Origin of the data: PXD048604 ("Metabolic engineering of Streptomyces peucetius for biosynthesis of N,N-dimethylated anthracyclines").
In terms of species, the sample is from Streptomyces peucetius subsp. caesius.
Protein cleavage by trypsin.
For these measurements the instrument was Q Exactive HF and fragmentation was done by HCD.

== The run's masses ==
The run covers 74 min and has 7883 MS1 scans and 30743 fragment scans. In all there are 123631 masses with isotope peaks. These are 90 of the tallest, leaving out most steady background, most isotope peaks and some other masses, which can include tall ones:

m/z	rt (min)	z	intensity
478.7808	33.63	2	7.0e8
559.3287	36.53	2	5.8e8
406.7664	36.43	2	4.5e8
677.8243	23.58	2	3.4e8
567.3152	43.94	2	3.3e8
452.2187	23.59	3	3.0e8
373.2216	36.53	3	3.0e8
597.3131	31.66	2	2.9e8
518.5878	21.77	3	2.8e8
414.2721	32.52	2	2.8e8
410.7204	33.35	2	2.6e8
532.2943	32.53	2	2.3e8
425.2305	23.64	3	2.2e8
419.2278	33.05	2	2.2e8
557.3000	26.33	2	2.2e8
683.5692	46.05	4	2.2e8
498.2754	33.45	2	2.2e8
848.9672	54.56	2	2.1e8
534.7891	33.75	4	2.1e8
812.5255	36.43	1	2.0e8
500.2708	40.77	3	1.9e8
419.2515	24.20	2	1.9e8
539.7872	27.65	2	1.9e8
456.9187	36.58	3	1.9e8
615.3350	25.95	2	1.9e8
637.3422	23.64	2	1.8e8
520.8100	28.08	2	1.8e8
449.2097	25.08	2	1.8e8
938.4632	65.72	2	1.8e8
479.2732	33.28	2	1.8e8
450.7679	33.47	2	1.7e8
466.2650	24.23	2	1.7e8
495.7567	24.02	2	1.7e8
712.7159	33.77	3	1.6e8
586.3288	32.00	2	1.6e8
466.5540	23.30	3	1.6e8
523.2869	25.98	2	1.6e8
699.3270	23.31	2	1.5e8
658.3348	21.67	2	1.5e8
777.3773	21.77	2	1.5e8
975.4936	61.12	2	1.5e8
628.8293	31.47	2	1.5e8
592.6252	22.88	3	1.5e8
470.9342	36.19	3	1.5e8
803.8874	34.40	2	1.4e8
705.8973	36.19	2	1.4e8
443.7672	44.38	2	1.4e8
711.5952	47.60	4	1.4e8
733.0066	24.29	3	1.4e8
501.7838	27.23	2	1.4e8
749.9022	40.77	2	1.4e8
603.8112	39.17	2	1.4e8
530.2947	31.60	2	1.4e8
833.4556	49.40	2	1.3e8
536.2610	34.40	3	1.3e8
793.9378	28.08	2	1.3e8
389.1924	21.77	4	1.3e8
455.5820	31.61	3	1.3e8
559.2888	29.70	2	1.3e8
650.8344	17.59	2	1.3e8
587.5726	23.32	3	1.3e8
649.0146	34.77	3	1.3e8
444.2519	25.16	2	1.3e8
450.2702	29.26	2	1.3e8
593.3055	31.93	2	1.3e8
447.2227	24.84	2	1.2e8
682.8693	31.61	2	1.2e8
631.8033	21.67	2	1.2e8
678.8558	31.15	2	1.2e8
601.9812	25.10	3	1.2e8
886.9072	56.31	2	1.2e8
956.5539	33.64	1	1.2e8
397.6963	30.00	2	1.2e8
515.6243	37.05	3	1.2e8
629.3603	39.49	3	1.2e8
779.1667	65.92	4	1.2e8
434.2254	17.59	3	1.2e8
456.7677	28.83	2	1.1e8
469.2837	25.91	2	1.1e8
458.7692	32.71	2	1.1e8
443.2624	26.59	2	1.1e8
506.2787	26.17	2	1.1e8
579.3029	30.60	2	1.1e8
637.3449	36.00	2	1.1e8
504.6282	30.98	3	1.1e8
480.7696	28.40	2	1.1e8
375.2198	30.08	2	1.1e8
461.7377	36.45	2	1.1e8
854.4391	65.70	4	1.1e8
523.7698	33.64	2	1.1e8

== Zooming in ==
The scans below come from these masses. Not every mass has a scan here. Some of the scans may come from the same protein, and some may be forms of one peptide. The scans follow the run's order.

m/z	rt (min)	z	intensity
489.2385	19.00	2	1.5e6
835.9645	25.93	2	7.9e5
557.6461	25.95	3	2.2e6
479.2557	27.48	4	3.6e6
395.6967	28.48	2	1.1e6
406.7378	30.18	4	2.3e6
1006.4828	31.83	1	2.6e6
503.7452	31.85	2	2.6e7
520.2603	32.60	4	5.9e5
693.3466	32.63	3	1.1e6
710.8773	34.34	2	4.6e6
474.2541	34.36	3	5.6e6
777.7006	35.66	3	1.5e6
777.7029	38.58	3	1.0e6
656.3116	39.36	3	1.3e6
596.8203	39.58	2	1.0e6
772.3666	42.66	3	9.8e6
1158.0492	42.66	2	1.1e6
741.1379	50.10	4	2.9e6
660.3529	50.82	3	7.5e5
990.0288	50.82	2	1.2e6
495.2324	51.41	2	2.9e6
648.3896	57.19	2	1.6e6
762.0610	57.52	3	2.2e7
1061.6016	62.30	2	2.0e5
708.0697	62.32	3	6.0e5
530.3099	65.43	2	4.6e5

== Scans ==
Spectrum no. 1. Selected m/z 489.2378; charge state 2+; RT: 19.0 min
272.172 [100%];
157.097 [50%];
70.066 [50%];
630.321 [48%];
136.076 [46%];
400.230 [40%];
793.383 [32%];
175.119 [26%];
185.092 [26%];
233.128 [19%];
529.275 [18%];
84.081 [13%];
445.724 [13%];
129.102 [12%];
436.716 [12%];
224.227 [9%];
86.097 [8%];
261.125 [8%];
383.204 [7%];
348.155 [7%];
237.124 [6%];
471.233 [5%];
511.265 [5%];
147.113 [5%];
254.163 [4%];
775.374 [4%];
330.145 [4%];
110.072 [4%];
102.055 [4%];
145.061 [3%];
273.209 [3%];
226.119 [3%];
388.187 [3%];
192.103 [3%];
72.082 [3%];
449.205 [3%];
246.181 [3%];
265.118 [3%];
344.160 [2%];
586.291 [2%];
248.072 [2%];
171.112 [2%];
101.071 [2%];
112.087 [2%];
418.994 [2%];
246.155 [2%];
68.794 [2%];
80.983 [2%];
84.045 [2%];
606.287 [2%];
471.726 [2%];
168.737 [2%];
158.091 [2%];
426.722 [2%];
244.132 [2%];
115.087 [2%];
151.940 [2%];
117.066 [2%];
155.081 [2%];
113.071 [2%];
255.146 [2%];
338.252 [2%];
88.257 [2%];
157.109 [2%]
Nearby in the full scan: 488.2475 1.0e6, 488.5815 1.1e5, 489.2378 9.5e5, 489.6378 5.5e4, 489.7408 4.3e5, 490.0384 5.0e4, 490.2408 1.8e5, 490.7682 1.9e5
Marked peaks:
y1	175.119
y3	400.230
y4	529.275
y5	630.321
y6	793.383
y7++	445.724
b2	185.092
b3	348.155
b4	449.205
y1-H2O	157.109
y1-NH3	158.091
y3-NH3	383.204
y4-H2O	511.265
y6-H2O	775.374
y6-H2O++	388.187
y7-H2O++	436.716
b3-H2O	330.145
a2	157.097
int PQ	226.119
int PY-CO	233.128
int YT-CO	237.124
int PY	261.125
int YT	265.118
P immonium	70.066
E-H2O immonium	84.045
Q immonium	101.071
E immonium	102.055
R-NH3 immonium	112.087
Y immonium	136.076
Candidate: SPYTEPQR
Reliability: 0.98

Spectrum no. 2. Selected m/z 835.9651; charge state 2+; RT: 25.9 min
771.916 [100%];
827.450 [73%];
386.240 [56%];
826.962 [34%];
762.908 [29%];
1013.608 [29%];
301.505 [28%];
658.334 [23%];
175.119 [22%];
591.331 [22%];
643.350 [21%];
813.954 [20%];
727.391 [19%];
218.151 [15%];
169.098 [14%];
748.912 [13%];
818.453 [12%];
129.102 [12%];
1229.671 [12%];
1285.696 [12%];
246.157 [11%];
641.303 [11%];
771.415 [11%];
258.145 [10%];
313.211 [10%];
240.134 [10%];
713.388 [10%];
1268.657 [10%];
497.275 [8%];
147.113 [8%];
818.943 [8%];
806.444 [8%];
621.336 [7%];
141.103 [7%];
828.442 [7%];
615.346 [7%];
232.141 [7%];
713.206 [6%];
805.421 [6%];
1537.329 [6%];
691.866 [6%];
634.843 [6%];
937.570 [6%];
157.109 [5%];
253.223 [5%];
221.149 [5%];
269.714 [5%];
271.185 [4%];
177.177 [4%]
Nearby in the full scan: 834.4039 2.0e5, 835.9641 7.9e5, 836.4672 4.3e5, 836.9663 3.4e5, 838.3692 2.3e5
Marked peaks:
y1	147.113
y2	218.151
y4	386.240
y6	615.346
y10	1013.608
y12	1229.671
b2	313.211
b5	658.334
b6	771.415
b11	1285.696
b11++	643.350
b12++	691.866
b13++	727.391
b14++	762.908
y1-H2O	129.102
y5-NH3	497.275
y14-H2O++	748.912
b5-NH3	641.303
b11-NH3	1268.657
b11-NH3++	634.843
precursor-H2O++	826.962
precursor-NH3++	827.450
int PA-CO	141.103
int PA	169.098
int PAA	240.134
Candidate: RRETDLALTTQPAAK
Reliability: 0.99

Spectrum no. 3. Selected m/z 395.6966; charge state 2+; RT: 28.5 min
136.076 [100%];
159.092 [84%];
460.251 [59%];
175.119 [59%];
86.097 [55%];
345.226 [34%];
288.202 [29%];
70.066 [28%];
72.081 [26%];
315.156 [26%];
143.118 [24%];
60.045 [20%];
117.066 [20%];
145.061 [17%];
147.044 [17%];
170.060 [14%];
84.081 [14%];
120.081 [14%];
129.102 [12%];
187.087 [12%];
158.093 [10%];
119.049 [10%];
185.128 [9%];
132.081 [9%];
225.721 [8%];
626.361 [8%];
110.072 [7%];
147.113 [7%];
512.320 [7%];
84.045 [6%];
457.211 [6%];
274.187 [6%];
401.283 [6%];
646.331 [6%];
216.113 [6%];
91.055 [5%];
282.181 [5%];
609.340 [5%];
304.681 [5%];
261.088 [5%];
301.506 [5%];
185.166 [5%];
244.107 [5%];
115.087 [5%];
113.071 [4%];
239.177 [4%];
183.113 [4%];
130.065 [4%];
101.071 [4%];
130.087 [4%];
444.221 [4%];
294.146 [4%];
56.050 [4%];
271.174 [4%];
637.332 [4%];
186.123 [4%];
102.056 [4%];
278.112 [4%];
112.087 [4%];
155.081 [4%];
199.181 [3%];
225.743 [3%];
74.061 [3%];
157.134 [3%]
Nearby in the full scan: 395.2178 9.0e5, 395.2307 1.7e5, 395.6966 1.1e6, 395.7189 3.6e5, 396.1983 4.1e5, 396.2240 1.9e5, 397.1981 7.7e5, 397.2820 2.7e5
Marked peaks:
y1	175.119
y2	274.187
y3	345.226
y4	460.251
y5	646.331
b2	145.061
y1-NH3	158.093
y5-NH3++	315.156
a1	60.045
a2	117.066
int GW-CO	216.113
int GW	244.107
V immonium	72.081
R-NH3 immonium	112.087
W immonium	159.092
Candidate: SGWDAVR
Reliability: 0.99

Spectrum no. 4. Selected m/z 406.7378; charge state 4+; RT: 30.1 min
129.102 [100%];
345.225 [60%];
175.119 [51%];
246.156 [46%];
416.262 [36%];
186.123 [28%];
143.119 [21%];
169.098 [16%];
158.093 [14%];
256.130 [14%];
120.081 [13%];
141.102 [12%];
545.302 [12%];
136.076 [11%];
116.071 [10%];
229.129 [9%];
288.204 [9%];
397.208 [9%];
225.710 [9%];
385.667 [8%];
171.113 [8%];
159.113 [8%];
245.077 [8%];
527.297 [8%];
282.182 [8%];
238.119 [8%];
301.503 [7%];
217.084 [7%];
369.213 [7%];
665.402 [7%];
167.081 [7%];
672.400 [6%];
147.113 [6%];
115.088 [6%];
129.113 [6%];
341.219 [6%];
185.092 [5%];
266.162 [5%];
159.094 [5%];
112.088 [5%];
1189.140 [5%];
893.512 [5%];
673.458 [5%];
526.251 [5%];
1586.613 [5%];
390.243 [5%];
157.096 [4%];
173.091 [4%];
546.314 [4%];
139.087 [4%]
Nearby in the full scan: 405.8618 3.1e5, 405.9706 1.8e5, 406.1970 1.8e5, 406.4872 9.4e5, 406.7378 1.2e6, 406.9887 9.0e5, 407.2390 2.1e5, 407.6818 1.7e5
Marked peaks: none made
Candidate: no peptide assigned

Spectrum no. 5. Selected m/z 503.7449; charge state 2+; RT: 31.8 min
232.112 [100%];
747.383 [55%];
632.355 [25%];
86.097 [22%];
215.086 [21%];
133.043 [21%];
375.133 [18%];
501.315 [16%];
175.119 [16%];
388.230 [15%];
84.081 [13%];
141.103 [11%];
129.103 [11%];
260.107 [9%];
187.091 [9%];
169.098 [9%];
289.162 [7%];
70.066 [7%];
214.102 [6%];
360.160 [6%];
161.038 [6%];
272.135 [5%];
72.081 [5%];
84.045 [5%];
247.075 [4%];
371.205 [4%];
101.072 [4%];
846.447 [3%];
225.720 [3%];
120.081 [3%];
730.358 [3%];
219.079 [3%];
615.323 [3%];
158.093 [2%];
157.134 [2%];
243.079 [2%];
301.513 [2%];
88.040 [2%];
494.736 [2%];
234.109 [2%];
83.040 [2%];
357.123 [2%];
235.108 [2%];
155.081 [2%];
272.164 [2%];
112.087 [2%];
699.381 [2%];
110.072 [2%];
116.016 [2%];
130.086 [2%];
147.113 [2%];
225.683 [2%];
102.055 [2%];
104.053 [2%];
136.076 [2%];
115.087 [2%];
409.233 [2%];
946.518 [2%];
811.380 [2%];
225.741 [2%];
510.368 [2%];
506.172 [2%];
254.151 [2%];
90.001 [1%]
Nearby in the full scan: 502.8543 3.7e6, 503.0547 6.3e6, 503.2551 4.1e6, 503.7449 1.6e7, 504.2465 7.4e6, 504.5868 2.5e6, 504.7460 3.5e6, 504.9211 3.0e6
Marked peaks:
y1	175.119
y2	289.162
y3	388.230
y4	501.315
y5	632.355
y6	747.383
y7	846.447
b2	260.107
b3	375.133
b4	506.172
y1-NH3	158.093
y2-NH3	272.135
y3-NH3	371.205
y5-NH3	615.323
y6-NH3	730.358
b3-H2O	357.123
a1	133.043
a2	232.112
precursor-H2O++	494.736
int DM-CO	219.079
int DM	247.075
int DMI	360.160
V immonium	72.081
L/I immonium	86.097
D immonium	88.040
M immonium	104.053
R-NH3 immonium	112.087
Candidate: C[Carbamidomethyl]VDMIVNR
Reliability: 0.99

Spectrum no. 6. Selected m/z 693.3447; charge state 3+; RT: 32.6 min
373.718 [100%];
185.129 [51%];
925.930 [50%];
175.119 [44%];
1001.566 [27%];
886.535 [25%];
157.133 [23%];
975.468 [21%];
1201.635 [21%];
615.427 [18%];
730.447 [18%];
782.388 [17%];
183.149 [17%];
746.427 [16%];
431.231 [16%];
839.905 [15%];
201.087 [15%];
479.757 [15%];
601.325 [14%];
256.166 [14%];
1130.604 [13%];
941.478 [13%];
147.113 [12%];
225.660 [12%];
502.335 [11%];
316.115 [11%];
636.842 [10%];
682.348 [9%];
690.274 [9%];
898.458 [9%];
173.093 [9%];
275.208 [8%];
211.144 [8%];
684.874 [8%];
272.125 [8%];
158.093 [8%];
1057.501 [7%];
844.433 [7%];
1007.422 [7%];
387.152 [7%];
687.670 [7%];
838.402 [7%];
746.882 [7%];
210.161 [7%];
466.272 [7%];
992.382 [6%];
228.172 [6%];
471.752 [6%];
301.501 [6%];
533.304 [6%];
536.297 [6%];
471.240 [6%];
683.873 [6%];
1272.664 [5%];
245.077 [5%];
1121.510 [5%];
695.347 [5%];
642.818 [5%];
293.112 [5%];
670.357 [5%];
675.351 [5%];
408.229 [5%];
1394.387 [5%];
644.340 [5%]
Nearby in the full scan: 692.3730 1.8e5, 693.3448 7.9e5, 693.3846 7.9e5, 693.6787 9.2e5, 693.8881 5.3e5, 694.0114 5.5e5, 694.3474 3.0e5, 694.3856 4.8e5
Marked peaks:
y1	175.119
y5	533.304
y7	746.427
y7++	373.718
y8++	431.231
y9++	479.757
y10++	536.297
y12++	682.348
y13++	746.882
y14++	782.388
y15++	839.905
y17++	925.930
y18++	975.468
b2	228.172
b9	1007.422
y1-NH3	158.093
y8-NH3	844.433
y9-NH3	941.478
y9-NH3++	471.240
b2-H2O	210.161
b2-NH3	211.144
precursor-NH3+++	687.670
int TA	173.093
int AE	201.087
int VGD	272.125
int EY	293.112
int DAE	316.115
int VGDD	387.152
Candidate: KVGDDAEYELPN[Deamidated]GRTASVR
Reliability: 0.99

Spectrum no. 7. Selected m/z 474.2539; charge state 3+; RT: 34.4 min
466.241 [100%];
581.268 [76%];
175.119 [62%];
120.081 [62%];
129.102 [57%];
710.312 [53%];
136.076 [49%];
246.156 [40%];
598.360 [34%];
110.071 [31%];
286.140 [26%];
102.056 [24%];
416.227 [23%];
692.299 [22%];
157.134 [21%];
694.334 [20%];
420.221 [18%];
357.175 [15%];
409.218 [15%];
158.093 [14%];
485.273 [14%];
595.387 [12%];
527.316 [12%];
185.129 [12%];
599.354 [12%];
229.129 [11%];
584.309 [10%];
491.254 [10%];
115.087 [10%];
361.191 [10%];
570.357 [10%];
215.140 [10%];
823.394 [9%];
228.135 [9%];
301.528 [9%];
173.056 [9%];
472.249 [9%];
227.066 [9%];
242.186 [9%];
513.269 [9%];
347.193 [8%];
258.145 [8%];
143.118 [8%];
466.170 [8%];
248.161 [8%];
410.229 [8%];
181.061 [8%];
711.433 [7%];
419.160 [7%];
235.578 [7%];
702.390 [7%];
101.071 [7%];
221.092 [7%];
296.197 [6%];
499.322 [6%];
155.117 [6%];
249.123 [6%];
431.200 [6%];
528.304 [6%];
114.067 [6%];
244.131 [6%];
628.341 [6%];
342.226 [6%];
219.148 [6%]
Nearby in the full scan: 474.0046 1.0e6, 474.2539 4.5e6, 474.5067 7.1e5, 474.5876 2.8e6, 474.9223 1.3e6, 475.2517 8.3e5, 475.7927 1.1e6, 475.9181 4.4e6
Marked peaks:
y1	175.119
y2	246.156
y3	409.218
y4	466.241
y5	581.268
y6	710.312
y7	823.394
b2	242.186
b5	527.316
b6	598.360
b7	711.433
y1-NH3	158.093
y2-NH3	229.129
y6-H2O	692.299
a5	499.322
a6	570.357
int IA-CO	157.134
int DG	173.056
int IA	185.129
int GY	221.092
int KD	244.131
int DGI	286.140
int DGIA	357.175
E immonium	102.056
Y immonium	136.076
Candidate: LKDGIALEDGYAR
Reliability: 0.98

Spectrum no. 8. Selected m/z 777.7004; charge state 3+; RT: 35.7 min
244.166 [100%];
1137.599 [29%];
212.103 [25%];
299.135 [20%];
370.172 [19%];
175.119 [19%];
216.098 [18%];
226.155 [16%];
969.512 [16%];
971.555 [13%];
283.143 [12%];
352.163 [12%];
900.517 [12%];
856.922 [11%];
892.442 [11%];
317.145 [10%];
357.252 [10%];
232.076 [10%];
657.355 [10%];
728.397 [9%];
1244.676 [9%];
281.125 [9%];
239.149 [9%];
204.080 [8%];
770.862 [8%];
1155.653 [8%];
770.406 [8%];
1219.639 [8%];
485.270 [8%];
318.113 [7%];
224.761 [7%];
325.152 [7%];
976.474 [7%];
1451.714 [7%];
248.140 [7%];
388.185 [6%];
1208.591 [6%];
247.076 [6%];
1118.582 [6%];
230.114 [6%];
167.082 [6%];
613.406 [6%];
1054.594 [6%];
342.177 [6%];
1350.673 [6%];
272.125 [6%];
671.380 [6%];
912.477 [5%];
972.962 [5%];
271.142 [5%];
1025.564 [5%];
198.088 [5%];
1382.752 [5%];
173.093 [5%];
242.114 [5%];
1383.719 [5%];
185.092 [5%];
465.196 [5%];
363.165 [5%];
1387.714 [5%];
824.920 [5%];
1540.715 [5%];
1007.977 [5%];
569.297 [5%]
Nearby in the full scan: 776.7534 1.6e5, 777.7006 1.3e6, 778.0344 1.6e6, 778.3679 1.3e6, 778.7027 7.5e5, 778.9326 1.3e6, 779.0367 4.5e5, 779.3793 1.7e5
Marked peaks:
y2	244.166
y3	357.252
y5	613.406
y8	900.517
y9	971.555
y10	1118.582
y11	1219.639
y12	1350.673
y13	1451.714
y16++	856.922
y17++	892.442
y19++	1007.977
b3	216.098
b4	317.145
b5	388.185
y2-H2O	226.155
y10-CH4SO	1054.594
y16-CH4SO++	824.920
b3-H2O	198.088
b4-H2O	299.135
b5-H2O	370.172
int TA	173.093
int AC[Carbamidomethyl]-CO	204.080
int AGT-H2O	212.103
int AGT	230.114
int AC[Carbamidomethyl]	232.076
int GGFT	363.165
Candidate: SAGTAC[Carbamidomethyl]AGGFTMTM[Oxidation]AGTEQKIPK
Reliability: 0.99

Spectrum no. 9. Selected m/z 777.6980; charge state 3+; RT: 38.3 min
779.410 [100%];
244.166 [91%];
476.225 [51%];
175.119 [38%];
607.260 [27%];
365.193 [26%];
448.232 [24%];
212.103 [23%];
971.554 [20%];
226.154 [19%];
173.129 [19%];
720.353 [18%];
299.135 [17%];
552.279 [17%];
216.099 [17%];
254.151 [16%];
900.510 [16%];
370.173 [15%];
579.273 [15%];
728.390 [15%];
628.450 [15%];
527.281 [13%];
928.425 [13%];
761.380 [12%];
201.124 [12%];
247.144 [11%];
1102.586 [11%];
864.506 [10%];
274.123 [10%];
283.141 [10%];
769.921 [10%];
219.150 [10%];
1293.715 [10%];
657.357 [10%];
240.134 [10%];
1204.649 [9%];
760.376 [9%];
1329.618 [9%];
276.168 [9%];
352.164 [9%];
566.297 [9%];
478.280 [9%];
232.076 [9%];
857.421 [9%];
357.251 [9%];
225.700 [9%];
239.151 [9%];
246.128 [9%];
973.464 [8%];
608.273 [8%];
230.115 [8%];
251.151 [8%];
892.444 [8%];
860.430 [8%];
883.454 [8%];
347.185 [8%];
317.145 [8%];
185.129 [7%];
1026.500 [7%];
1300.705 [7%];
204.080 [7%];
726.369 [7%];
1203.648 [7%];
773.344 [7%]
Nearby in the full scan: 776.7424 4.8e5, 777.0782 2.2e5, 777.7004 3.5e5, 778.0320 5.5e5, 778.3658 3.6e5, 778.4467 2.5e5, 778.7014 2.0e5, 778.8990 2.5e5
Same precursor as scan 8, but 3 min later. A modification may sit on another residue here, which would move the fragments between the two sites. Recurring here: scan 8's b3, b4, y2, y3, y8, y9 and y17++.
Marked peaks:
y2	244.166
y3	357.251
y8	900.510
y9	971.554
y10	1102.586
y11	1203.648
y13++	726.369
y17++	892.444
b3	216.099
b4	317.145
y2-H2O	226.154
b4-H2O	299.135
b5-H2O	370.173
int AGT-H2O	212.103
int AGT	230.115
y11 13C	1204.649
Candidate: SAGTAC[Carbamidomethyl]AGGFTM[Oxidation]TMAGTEQKIPK
Reliability: 0.90

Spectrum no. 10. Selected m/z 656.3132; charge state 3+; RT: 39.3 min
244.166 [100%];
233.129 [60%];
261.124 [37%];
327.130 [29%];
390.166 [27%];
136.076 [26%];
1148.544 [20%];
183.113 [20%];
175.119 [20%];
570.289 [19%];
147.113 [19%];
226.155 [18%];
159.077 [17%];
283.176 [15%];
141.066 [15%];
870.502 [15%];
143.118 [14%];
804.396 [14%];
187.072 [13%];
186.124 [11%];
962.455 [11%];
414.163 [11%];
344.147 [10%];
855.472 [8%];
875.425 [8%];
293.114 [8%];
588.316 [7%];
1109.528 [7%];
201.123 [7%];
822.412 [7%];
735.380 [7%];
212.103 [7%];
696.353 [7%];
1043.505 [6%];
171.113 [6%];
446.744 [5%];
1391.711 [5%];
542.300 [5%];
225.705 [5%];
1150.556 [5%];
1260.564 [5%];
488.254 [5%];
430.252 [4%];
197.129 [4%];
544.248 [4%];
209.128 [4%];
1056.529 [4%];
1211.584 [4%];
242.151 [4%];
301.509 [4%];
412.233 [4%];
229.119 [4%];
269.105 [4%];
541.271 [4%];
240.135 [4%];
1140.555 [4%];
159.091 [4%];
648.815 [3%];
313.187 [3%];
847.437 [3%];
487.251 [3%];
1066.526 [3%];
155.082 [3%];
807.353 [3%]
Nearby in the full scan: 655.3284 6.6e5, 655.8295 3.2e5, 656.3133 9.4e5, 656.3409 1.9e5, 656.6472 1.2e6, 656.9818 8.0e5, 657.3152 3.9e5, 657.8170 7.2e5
Marked peaks:
y1	147.113
y2	244.166
y5	570.289
y7	804.396
y8	875.425
y9	962.455
y10	1109.528
y13++	696.353
b2	187.072
y2-H2O	226.155
a2	159.077
int PGK	283.176
int PND	327.130
int EPY	390.166
int SPND	414.163
int PGKFSA	588.316
Y immonium	136.076
Candidate: GEPYEPGKFSAFSPNDPK
Reliability: 0.99

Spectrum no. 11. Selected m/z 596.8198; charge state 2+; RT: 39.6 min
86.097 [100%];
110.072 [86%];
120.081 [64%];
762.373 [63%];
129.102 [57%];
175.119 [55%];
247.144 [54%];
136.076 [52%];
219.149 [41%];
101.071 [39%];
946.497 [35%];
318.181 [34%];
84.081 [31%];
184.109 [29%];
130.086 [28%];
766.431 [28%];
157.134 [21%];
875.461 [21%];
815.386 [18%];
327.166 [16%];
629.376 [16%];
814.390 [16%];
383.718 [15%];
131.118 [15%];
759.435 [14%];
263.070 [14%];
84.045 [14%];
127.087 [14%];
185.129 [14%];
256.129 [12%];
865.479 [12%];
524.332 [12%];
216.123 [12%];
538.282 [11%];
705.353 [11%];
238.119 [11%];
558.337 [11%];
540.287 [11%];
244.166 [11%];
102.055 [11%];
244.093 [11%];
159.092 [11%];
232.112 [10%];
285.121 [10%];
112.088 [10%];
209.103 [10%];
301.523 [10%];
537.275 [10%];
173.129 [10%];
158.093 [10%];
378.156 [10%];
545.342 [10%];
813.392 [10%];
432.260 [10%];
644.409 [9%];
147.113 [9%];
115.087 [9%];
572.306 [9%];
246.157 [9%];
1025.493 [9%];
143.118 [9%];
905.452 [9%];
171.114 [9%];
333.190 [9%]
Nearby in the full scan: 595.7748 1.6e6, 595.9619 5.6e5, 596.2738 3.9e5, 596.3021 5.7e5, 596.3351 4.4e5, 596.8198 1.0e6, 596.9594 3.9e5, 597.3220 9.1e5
Marked peaks:
y1	175.119
y3	333.190
y7	705.353
y8	762.373
y9	875.461
y10	946.497
b2	247.144
b3	318.181
y1-NH3	158.093
y11-H2O++	538.282
a2	219.149
E-H2O immonium	84.045
L/I immonium	86.097
E immonium	102.055
R-NH3 immonium	112.088
F immonium	120.081
Candidate: VFALGGSVEASR
Reliability: 0.99
Probably mixed in: ALAHGWGAAGHDVLLGSR/3 at m/z 596.65, with b2 185.129, y4 432.260, y5 545.342, y6 644.409, y7 759.435

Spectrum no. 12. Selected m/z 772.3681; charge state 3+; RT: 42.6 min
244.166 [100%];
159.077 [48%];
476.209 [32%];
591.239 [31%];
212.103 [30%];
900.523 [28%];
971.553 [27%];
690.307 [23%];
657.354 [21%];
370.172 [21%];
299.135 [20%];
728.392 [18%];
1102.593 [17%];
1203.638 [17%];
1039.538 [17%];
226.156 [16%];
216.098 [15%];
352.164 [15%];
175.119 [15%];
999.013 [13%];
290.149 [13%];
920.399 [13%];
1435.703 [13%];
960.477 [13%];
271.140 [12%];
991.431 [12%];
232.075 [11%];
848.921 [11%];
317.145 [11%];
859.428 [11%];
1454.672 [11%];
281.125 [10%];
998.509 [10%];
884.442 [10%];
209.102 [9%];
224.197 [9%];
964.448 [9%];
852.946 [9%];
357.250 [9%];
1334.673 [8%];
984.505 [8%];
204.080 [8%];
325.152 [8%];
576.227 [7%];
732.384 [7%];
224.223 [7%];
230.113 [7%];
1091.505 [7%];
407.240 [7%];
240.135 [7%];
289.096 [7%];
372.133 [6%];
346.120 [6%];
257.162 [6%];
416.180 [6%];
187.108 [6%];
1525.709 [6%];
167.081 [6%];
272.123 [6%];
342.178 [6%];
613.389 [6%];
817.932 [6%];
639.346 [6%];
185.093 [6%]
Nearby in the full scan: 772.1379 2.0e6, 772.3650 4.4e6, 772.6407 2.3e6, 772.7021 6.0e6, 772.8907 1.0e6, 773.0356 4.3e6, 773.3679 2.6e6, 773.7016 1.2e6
Against scan 9, the neutral mass is about 15.99 Da lighter. Recurring here: scan 9's b3, b4, y2, y3, y8, y9, y10 and y11. Shifted by that mass, divided by the ion's charge: that scan's y17++ to 884.442.
Marked peaks:
y2	244.166
y3	357.250
y8	900.523
y9	971.553
y10	1102.593
y11	1203.638
y12	1334.673
y16++	848.921
y17++	884.442
y18++	964.448
b2	159.077
b3	216.098
b4	317.145
y2-H2O	226.156
b4-H2O	299.135
b5-H2O	370.172
int AC[Carbamidomethyl]-CO	204.080
int AGT-H2O	212.103
int AGT	230.113
int AC[Carbamidomethyl]	232.075
int QK	257.162
int C[Carbamidomethyl]AG	289.096
int C[Carbamidomethyl]AGG	346.120
int GTEQ	416.180
Candidate: SAGTAC[Carbamidomethyl]AGGFTMTMAGTEQKIPK
Reliability: 0.99

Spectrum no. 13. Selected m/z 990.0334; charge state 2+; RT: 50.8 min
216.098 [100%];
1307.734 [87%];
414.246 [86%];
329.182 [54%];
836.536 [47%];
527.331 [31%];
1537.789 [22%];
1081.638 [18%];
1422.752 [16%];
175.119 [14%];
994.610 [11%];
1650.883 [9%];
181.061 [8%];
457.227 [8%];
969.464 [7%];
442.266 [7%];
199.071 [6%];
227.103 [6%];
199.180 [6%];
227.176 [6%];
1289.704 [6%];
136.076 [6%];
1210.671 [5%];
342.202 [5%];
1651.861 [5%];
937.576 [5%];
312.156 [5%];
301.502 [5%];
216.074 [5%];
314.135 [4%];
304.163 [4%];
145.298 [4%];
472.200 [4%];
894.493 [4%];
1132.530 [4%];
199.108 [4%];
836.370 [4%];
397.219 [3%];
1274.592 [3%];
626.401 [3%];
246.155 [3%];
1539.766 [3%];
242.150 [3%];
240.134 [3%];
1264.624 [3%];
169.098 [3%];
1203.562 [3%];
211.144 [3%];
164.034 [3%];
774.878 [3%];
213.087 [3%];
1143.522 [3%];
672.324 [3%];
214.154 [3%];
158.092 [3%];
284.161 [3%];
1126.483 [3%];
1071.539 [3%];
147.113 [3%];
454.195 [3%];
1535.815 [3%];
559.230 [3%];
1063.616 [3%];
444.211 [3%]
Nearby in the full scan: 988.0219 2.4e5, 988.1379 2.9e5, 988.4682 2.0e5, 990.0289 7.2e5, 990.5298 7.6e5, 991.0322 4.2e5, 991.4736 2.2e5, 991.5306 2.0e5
Marked peaks:
y1	175.119
y2	246.155
y4	414.246
y5	527.331
y6	626.401
y8	836.536
y9	937.576
y10	994.610
y11	1081.638
y12	1210.671
y13	1307.734
y14	1422.752
y15	1537.789
y16	1650.883
b2	216.098
b3	329.182
b4	442.266
b6	672.324
b11	1143.522
y1-NH3	158.092
y4-NH3	397.219
b2-NH3	199.071
b3-NH3	312.156
b11-NH3	1126.483
int PA	169.098
int TP	199.108
int II-CO	199.180
int PL	211.144
int DP	213.087
int QI-CO	214.154
int PE	227.103
int II	227.176
int PAA	240.134
int QI	242.150
int PES	314.135
int IID	342.202
int IIDD	457.227
Candidate: SQIIDDPESGTPLVIPAAR
Reliability: 0.99

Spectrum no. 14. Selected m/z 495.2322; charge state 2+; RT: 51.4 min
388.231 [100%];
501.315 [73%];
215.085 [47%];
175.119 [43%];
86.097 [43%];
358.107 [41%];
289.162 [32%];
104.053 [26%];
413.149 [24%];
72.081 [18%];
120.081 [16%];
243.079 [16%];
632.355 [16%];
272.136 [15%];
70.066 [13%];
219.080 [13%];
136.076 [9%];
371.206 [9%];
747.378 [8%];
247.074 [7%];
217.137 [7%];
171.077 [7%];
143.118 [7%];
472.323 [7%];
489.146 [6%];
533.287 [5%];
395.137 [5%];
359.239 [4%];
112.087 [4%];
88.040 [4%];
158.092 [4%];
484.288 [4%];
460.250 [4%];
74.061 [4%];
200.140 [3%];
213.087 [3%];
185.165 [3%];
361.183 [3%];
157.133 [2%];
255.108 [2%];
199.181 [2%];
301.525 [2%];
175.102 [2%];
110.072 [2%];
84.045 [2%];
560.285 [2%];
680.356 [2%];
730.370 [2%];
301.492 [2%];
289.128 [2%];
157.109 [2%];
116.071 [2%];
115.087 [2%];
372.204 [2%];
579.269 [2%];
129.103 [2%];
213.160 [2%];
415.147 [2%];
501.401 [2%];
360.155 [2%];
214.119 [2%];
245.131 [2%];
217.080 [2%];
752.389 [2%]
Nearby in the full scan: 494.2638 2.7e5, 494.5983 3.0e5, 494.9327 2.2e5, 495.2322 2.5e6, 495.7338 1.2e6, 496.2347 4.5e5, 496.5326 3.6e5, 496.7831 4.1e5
Relative to scan 5, the neutral mass is about 17.03 Da lighter. Recurring here: scan 5's y1, y2, y3, y4, y5 and y6. Moved by the same mass: scan 5's b2 to 243.079, b3 to 358.107, b4 to 489.146.
Marked peaks:
y1	175.119
y2	289.162
y3	388.231
y4	501.315
y5	632.355
y6	747.378
b2	243.079
b3	358.107
b4	489.146
y1-H2O	157.109
y1-NH3	158.092
y2-NH3	272.136
y3-NH3	371.206
y4-NH3	484.288
a2	215.085
int IV-CO	185.165
int IV	213.160
int VN	214.119
int MI-CO	217.137
int DM-CO	219.080
int MI	245.131
int DM	247.074
V immonium	72.081
L/I immonium	86.097
D immonium	88.040
M immonium	104.053
R-NH3 immonium	112.087
Candidate: C[Pyro-carbamidomethyl]VDMIVNR
Reliability: 0.75
Also possible: something else (0.25)

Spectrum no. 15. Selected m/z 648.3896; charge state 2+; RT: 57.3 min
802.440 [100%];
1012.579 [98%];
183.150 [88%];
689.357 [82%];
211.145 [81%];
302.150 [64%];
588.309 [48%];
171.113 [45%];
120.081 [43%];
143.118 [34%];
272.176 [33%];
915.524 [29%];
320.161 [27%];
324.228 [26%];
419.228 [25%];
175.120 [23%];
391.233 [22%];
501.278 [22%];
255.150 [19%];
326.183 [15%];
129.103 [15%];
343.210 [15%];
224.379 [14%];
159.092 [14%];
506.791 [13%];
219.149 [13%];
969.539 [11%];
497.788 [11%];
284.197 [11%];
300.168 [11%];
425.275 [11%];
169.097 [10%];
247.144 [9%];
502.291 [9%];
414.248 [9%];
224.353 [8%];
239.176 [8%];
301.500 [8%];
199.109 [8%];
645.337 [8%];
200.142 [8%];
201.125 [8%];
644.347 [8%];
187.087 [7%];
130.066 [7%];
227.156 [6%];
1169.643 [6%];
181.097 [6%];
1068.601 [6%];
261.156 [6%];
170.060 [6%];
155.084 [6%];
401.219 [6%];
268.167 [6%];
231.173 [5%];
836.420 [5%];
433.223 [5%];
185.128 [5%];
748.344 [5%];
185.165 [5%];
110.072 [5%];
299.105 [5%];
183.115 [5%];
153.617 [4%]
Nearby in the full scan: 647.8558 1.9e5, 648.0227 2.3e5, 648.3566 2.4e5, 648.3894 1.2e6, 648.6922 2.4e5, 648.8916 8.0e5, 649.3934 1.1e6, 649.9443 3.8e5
Marked peaks:
y1	175.120
y3	343.210
y4	414.248
y5	501.278
y6	588.309
y7	689.357
y8	802.440
y9	915.524
y10	1012.579
y10++	506.791
b2	171.113
b3	284.197
y3-NH3	326.183
y10-H2O++	497.788
a2	143.118
int AP	169.097
int LP-CO	183.150
int LP	211.145
int LLP	324.228
int PLLT	425.275
Candidate: GLLPLLTSSAPAR
Reliability: 0.99

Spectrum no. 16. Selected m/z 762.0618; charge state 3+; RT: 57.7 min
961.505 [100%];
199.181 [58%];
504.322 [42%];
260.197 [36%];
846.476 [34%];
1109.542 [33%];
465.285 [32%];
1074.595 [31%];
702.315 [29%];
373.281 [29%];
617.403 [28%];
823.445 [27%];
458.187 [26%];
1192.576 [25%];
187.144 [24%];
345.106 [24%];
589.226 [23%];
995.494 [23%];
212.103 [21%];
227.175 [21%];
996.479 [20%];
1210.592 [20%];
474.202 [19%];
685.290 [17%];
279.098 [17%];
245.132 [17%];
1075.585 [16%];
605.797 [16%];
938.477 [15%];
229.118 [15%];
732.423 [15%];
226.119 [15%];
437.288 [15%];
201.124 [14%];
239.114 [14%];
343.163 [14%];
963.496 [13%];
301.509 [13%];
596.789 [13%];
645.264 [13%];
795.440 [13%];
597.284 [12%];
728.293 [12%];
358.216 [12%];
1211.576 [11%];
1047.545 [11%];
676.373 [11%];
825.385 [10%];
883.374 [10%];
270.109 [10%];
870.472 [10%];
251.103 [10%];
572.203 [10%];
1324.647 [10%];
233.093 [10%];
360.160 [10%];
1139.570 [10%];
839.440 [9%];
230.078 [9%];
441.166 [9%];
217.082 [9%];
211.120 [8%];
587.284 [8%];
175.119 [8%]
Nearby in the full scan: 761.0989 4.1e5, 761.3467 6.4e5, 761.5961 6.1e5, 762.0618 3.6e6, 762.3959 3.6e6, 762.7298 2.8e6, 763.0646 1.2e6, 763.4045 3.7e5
Marked peaks: none made
Candidate: no reliable match

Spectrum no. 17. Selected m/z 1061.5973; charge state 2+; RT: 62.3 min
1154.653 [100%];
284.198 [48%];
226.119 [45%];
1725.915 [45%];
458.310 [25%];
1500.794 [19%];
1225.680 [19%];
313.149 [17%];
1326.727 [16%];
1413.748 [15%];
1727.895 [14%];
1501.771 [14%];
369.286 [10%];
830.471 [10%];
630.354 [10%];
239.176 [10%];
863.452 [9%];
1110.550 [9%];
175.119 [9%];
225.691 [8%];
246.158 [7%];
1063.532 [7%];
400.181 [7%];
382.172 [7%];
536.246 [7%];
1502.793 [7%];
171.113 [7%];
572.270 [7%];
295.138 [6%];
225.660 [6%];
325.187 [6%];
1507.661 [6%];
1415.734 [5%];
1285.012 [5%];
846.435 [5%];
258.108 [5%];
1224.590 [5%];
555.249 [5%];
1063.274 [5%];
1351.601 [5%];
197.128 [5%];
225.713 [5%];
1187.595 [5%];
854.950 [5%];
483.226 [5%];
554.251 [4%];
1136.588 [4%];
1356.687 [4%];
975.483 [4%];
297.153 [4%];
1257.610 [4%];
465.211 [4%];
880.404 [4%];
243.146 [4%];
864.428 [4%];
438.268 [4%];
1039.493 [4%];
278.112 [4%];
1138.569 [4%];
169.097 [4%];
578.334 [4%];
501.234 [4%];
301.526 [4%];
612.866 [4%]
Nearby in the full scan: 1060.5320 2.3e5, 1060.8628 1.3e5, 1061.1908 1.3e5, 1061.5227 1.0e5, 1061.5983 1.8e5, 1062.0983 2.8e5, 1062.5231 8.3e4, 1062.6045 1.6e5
Marked peaks:
y1	175.119
y2	246.158
y4	458.310
y6	630.354
y8	830.471
y12	1154.653
y13	1225.680
y14	1326.727
y15	1413.748
y16	1500.794
y18	1725.915
y18++	863.452
b2	171.113
b3	284.198
y18-NH3++	854.950
int AP	169.097
int PQ	226.119
int PQS-H2O	295.138
int PQS	313.149
int PGGI	325.187
int PQSS	400.181
int PQSSTA	572.270
Candidate: LGLLPQSSTAPGGITVGDLVAR
Reliability: 0.99

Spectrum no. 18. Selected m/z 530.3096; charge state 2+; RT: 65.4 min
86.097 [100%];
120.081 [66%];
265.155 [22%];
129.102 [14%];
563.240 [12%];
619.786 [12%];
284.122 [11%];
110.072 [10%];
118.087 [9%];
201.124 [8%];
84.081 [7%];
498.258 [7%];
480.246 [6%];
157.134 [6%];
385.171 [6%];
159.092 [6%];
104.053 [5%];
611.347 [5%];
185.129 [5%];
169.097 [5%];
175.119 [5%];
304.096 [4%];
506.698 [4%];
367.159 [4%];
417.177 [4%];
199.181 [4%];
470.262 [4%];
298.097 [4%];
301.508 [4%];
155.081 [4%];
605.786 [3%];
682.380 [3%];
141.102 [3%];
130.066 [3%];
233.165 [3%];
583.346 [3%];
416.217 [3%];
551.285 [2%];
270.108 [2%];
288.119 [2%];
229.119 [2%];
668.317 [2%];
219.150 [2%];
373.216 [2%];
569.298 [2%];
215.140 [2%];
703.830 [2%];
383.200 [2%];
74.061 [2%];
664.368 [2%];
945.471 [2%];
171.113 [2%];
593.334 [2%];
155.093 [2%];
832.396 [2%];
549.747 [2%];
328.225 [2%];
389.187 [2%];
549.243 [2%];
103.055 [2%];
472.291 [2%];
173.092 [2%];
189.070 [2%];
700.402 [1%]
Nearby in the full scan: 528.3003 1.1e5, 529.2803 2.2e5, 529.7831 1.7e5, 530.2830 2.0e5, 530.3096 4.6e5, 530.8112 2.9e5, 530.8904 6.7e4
Marked peaks:
y1	118.087
y2	265.155
b2	185.129
b6	569.298
b7	682.380
b6-H2O	551.285
b7-H2O	664.368
a2	157.134
int AP-CO	141.102
int PG	155.081
int AP	169.097
int TL	215.140
int GET-H2O	270.108
int GET	288.119
int TLI	328.225
int PGET	385.171
int PGETL	498.258
T immonium	74.061
L/I immonium	86.097
F immonium	120.081
Candidate: IAPGETLIFV
Reliability: 0.75
Also possible: something else (0.25)

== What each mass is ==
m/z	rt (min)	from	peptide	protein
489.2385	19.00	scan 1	SPYTEPQR	-
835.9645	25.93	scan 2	RRETDLALTTQPAAK	-
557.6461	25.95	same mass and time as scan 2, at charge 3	RRETDLALTTQPAAK	-
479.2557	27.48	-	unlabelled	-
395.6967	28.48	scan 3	SGWDAVR	-
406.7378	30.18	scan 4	unlabelled	-
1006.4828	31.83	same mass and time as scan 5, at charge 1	C[Carbamidomethyl]VDMIVNR	-
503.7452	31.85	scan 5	C[Carbamidomethyl]VDMIVNR	-
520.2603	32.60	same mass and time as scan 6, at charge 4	KVGDDAEYELPN[Deamidated]GRTASVR	-
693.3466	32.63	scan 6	KVGDDAEYELPN[Deamidated]GRTASVR	-
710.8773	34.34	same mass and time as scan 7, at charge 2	LKDGIALEDGYAR	-
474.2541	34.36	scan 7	LKDGIALEDGYAR	-
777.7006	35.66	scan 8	SAGTAC[Carbamidomethyl]AGGFTMTM[Oxidation]AGTEQKIPK	-
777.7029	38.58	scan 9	SAGTAC[Carbamidomethyl]AGGFTM[Oxidation]TMAGTEQKIPK	-
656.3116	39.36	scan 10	GEPYEPGKFSAFSPNDPK	-
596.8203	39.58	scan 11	VFALGGSVEASR	-
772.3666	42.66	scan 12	SAGTAC[Carbamidomethyl]AGGFTMTMAGTEQKIPK	-
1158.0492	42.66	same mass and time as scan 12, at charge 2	SAGTAC[Carbamidomethyl]AGGFTMTMAGTEQKIPK	-
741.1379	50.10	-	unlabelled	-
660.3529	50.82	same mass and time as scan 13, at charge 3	SQIIDDPESGTPLVIPAAR	-
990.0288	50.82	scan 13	SQIIDDPESGTPLVIPAAR	-
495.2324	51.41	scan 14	C[Pyro-carbamidomethyl]VDMIVNR (uncertain)	-
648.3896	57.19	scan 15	GLLPLLTSSAPAR	-
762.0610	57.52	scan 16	unlabelled	-
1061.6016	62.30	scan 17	LGLLPQSSTAPGGITVGDLVAR	-
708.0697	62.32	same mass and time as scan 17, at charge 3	LGLLPQSSTAPGGITVGDLVAR	-
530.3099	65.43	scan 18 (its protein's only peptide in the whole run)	IAPGETLIFV (uncertain)	Peptidyl-prolyl cis-trans isomerase (A0ABY6I2K9), if the peptide is right (rests on one peptide)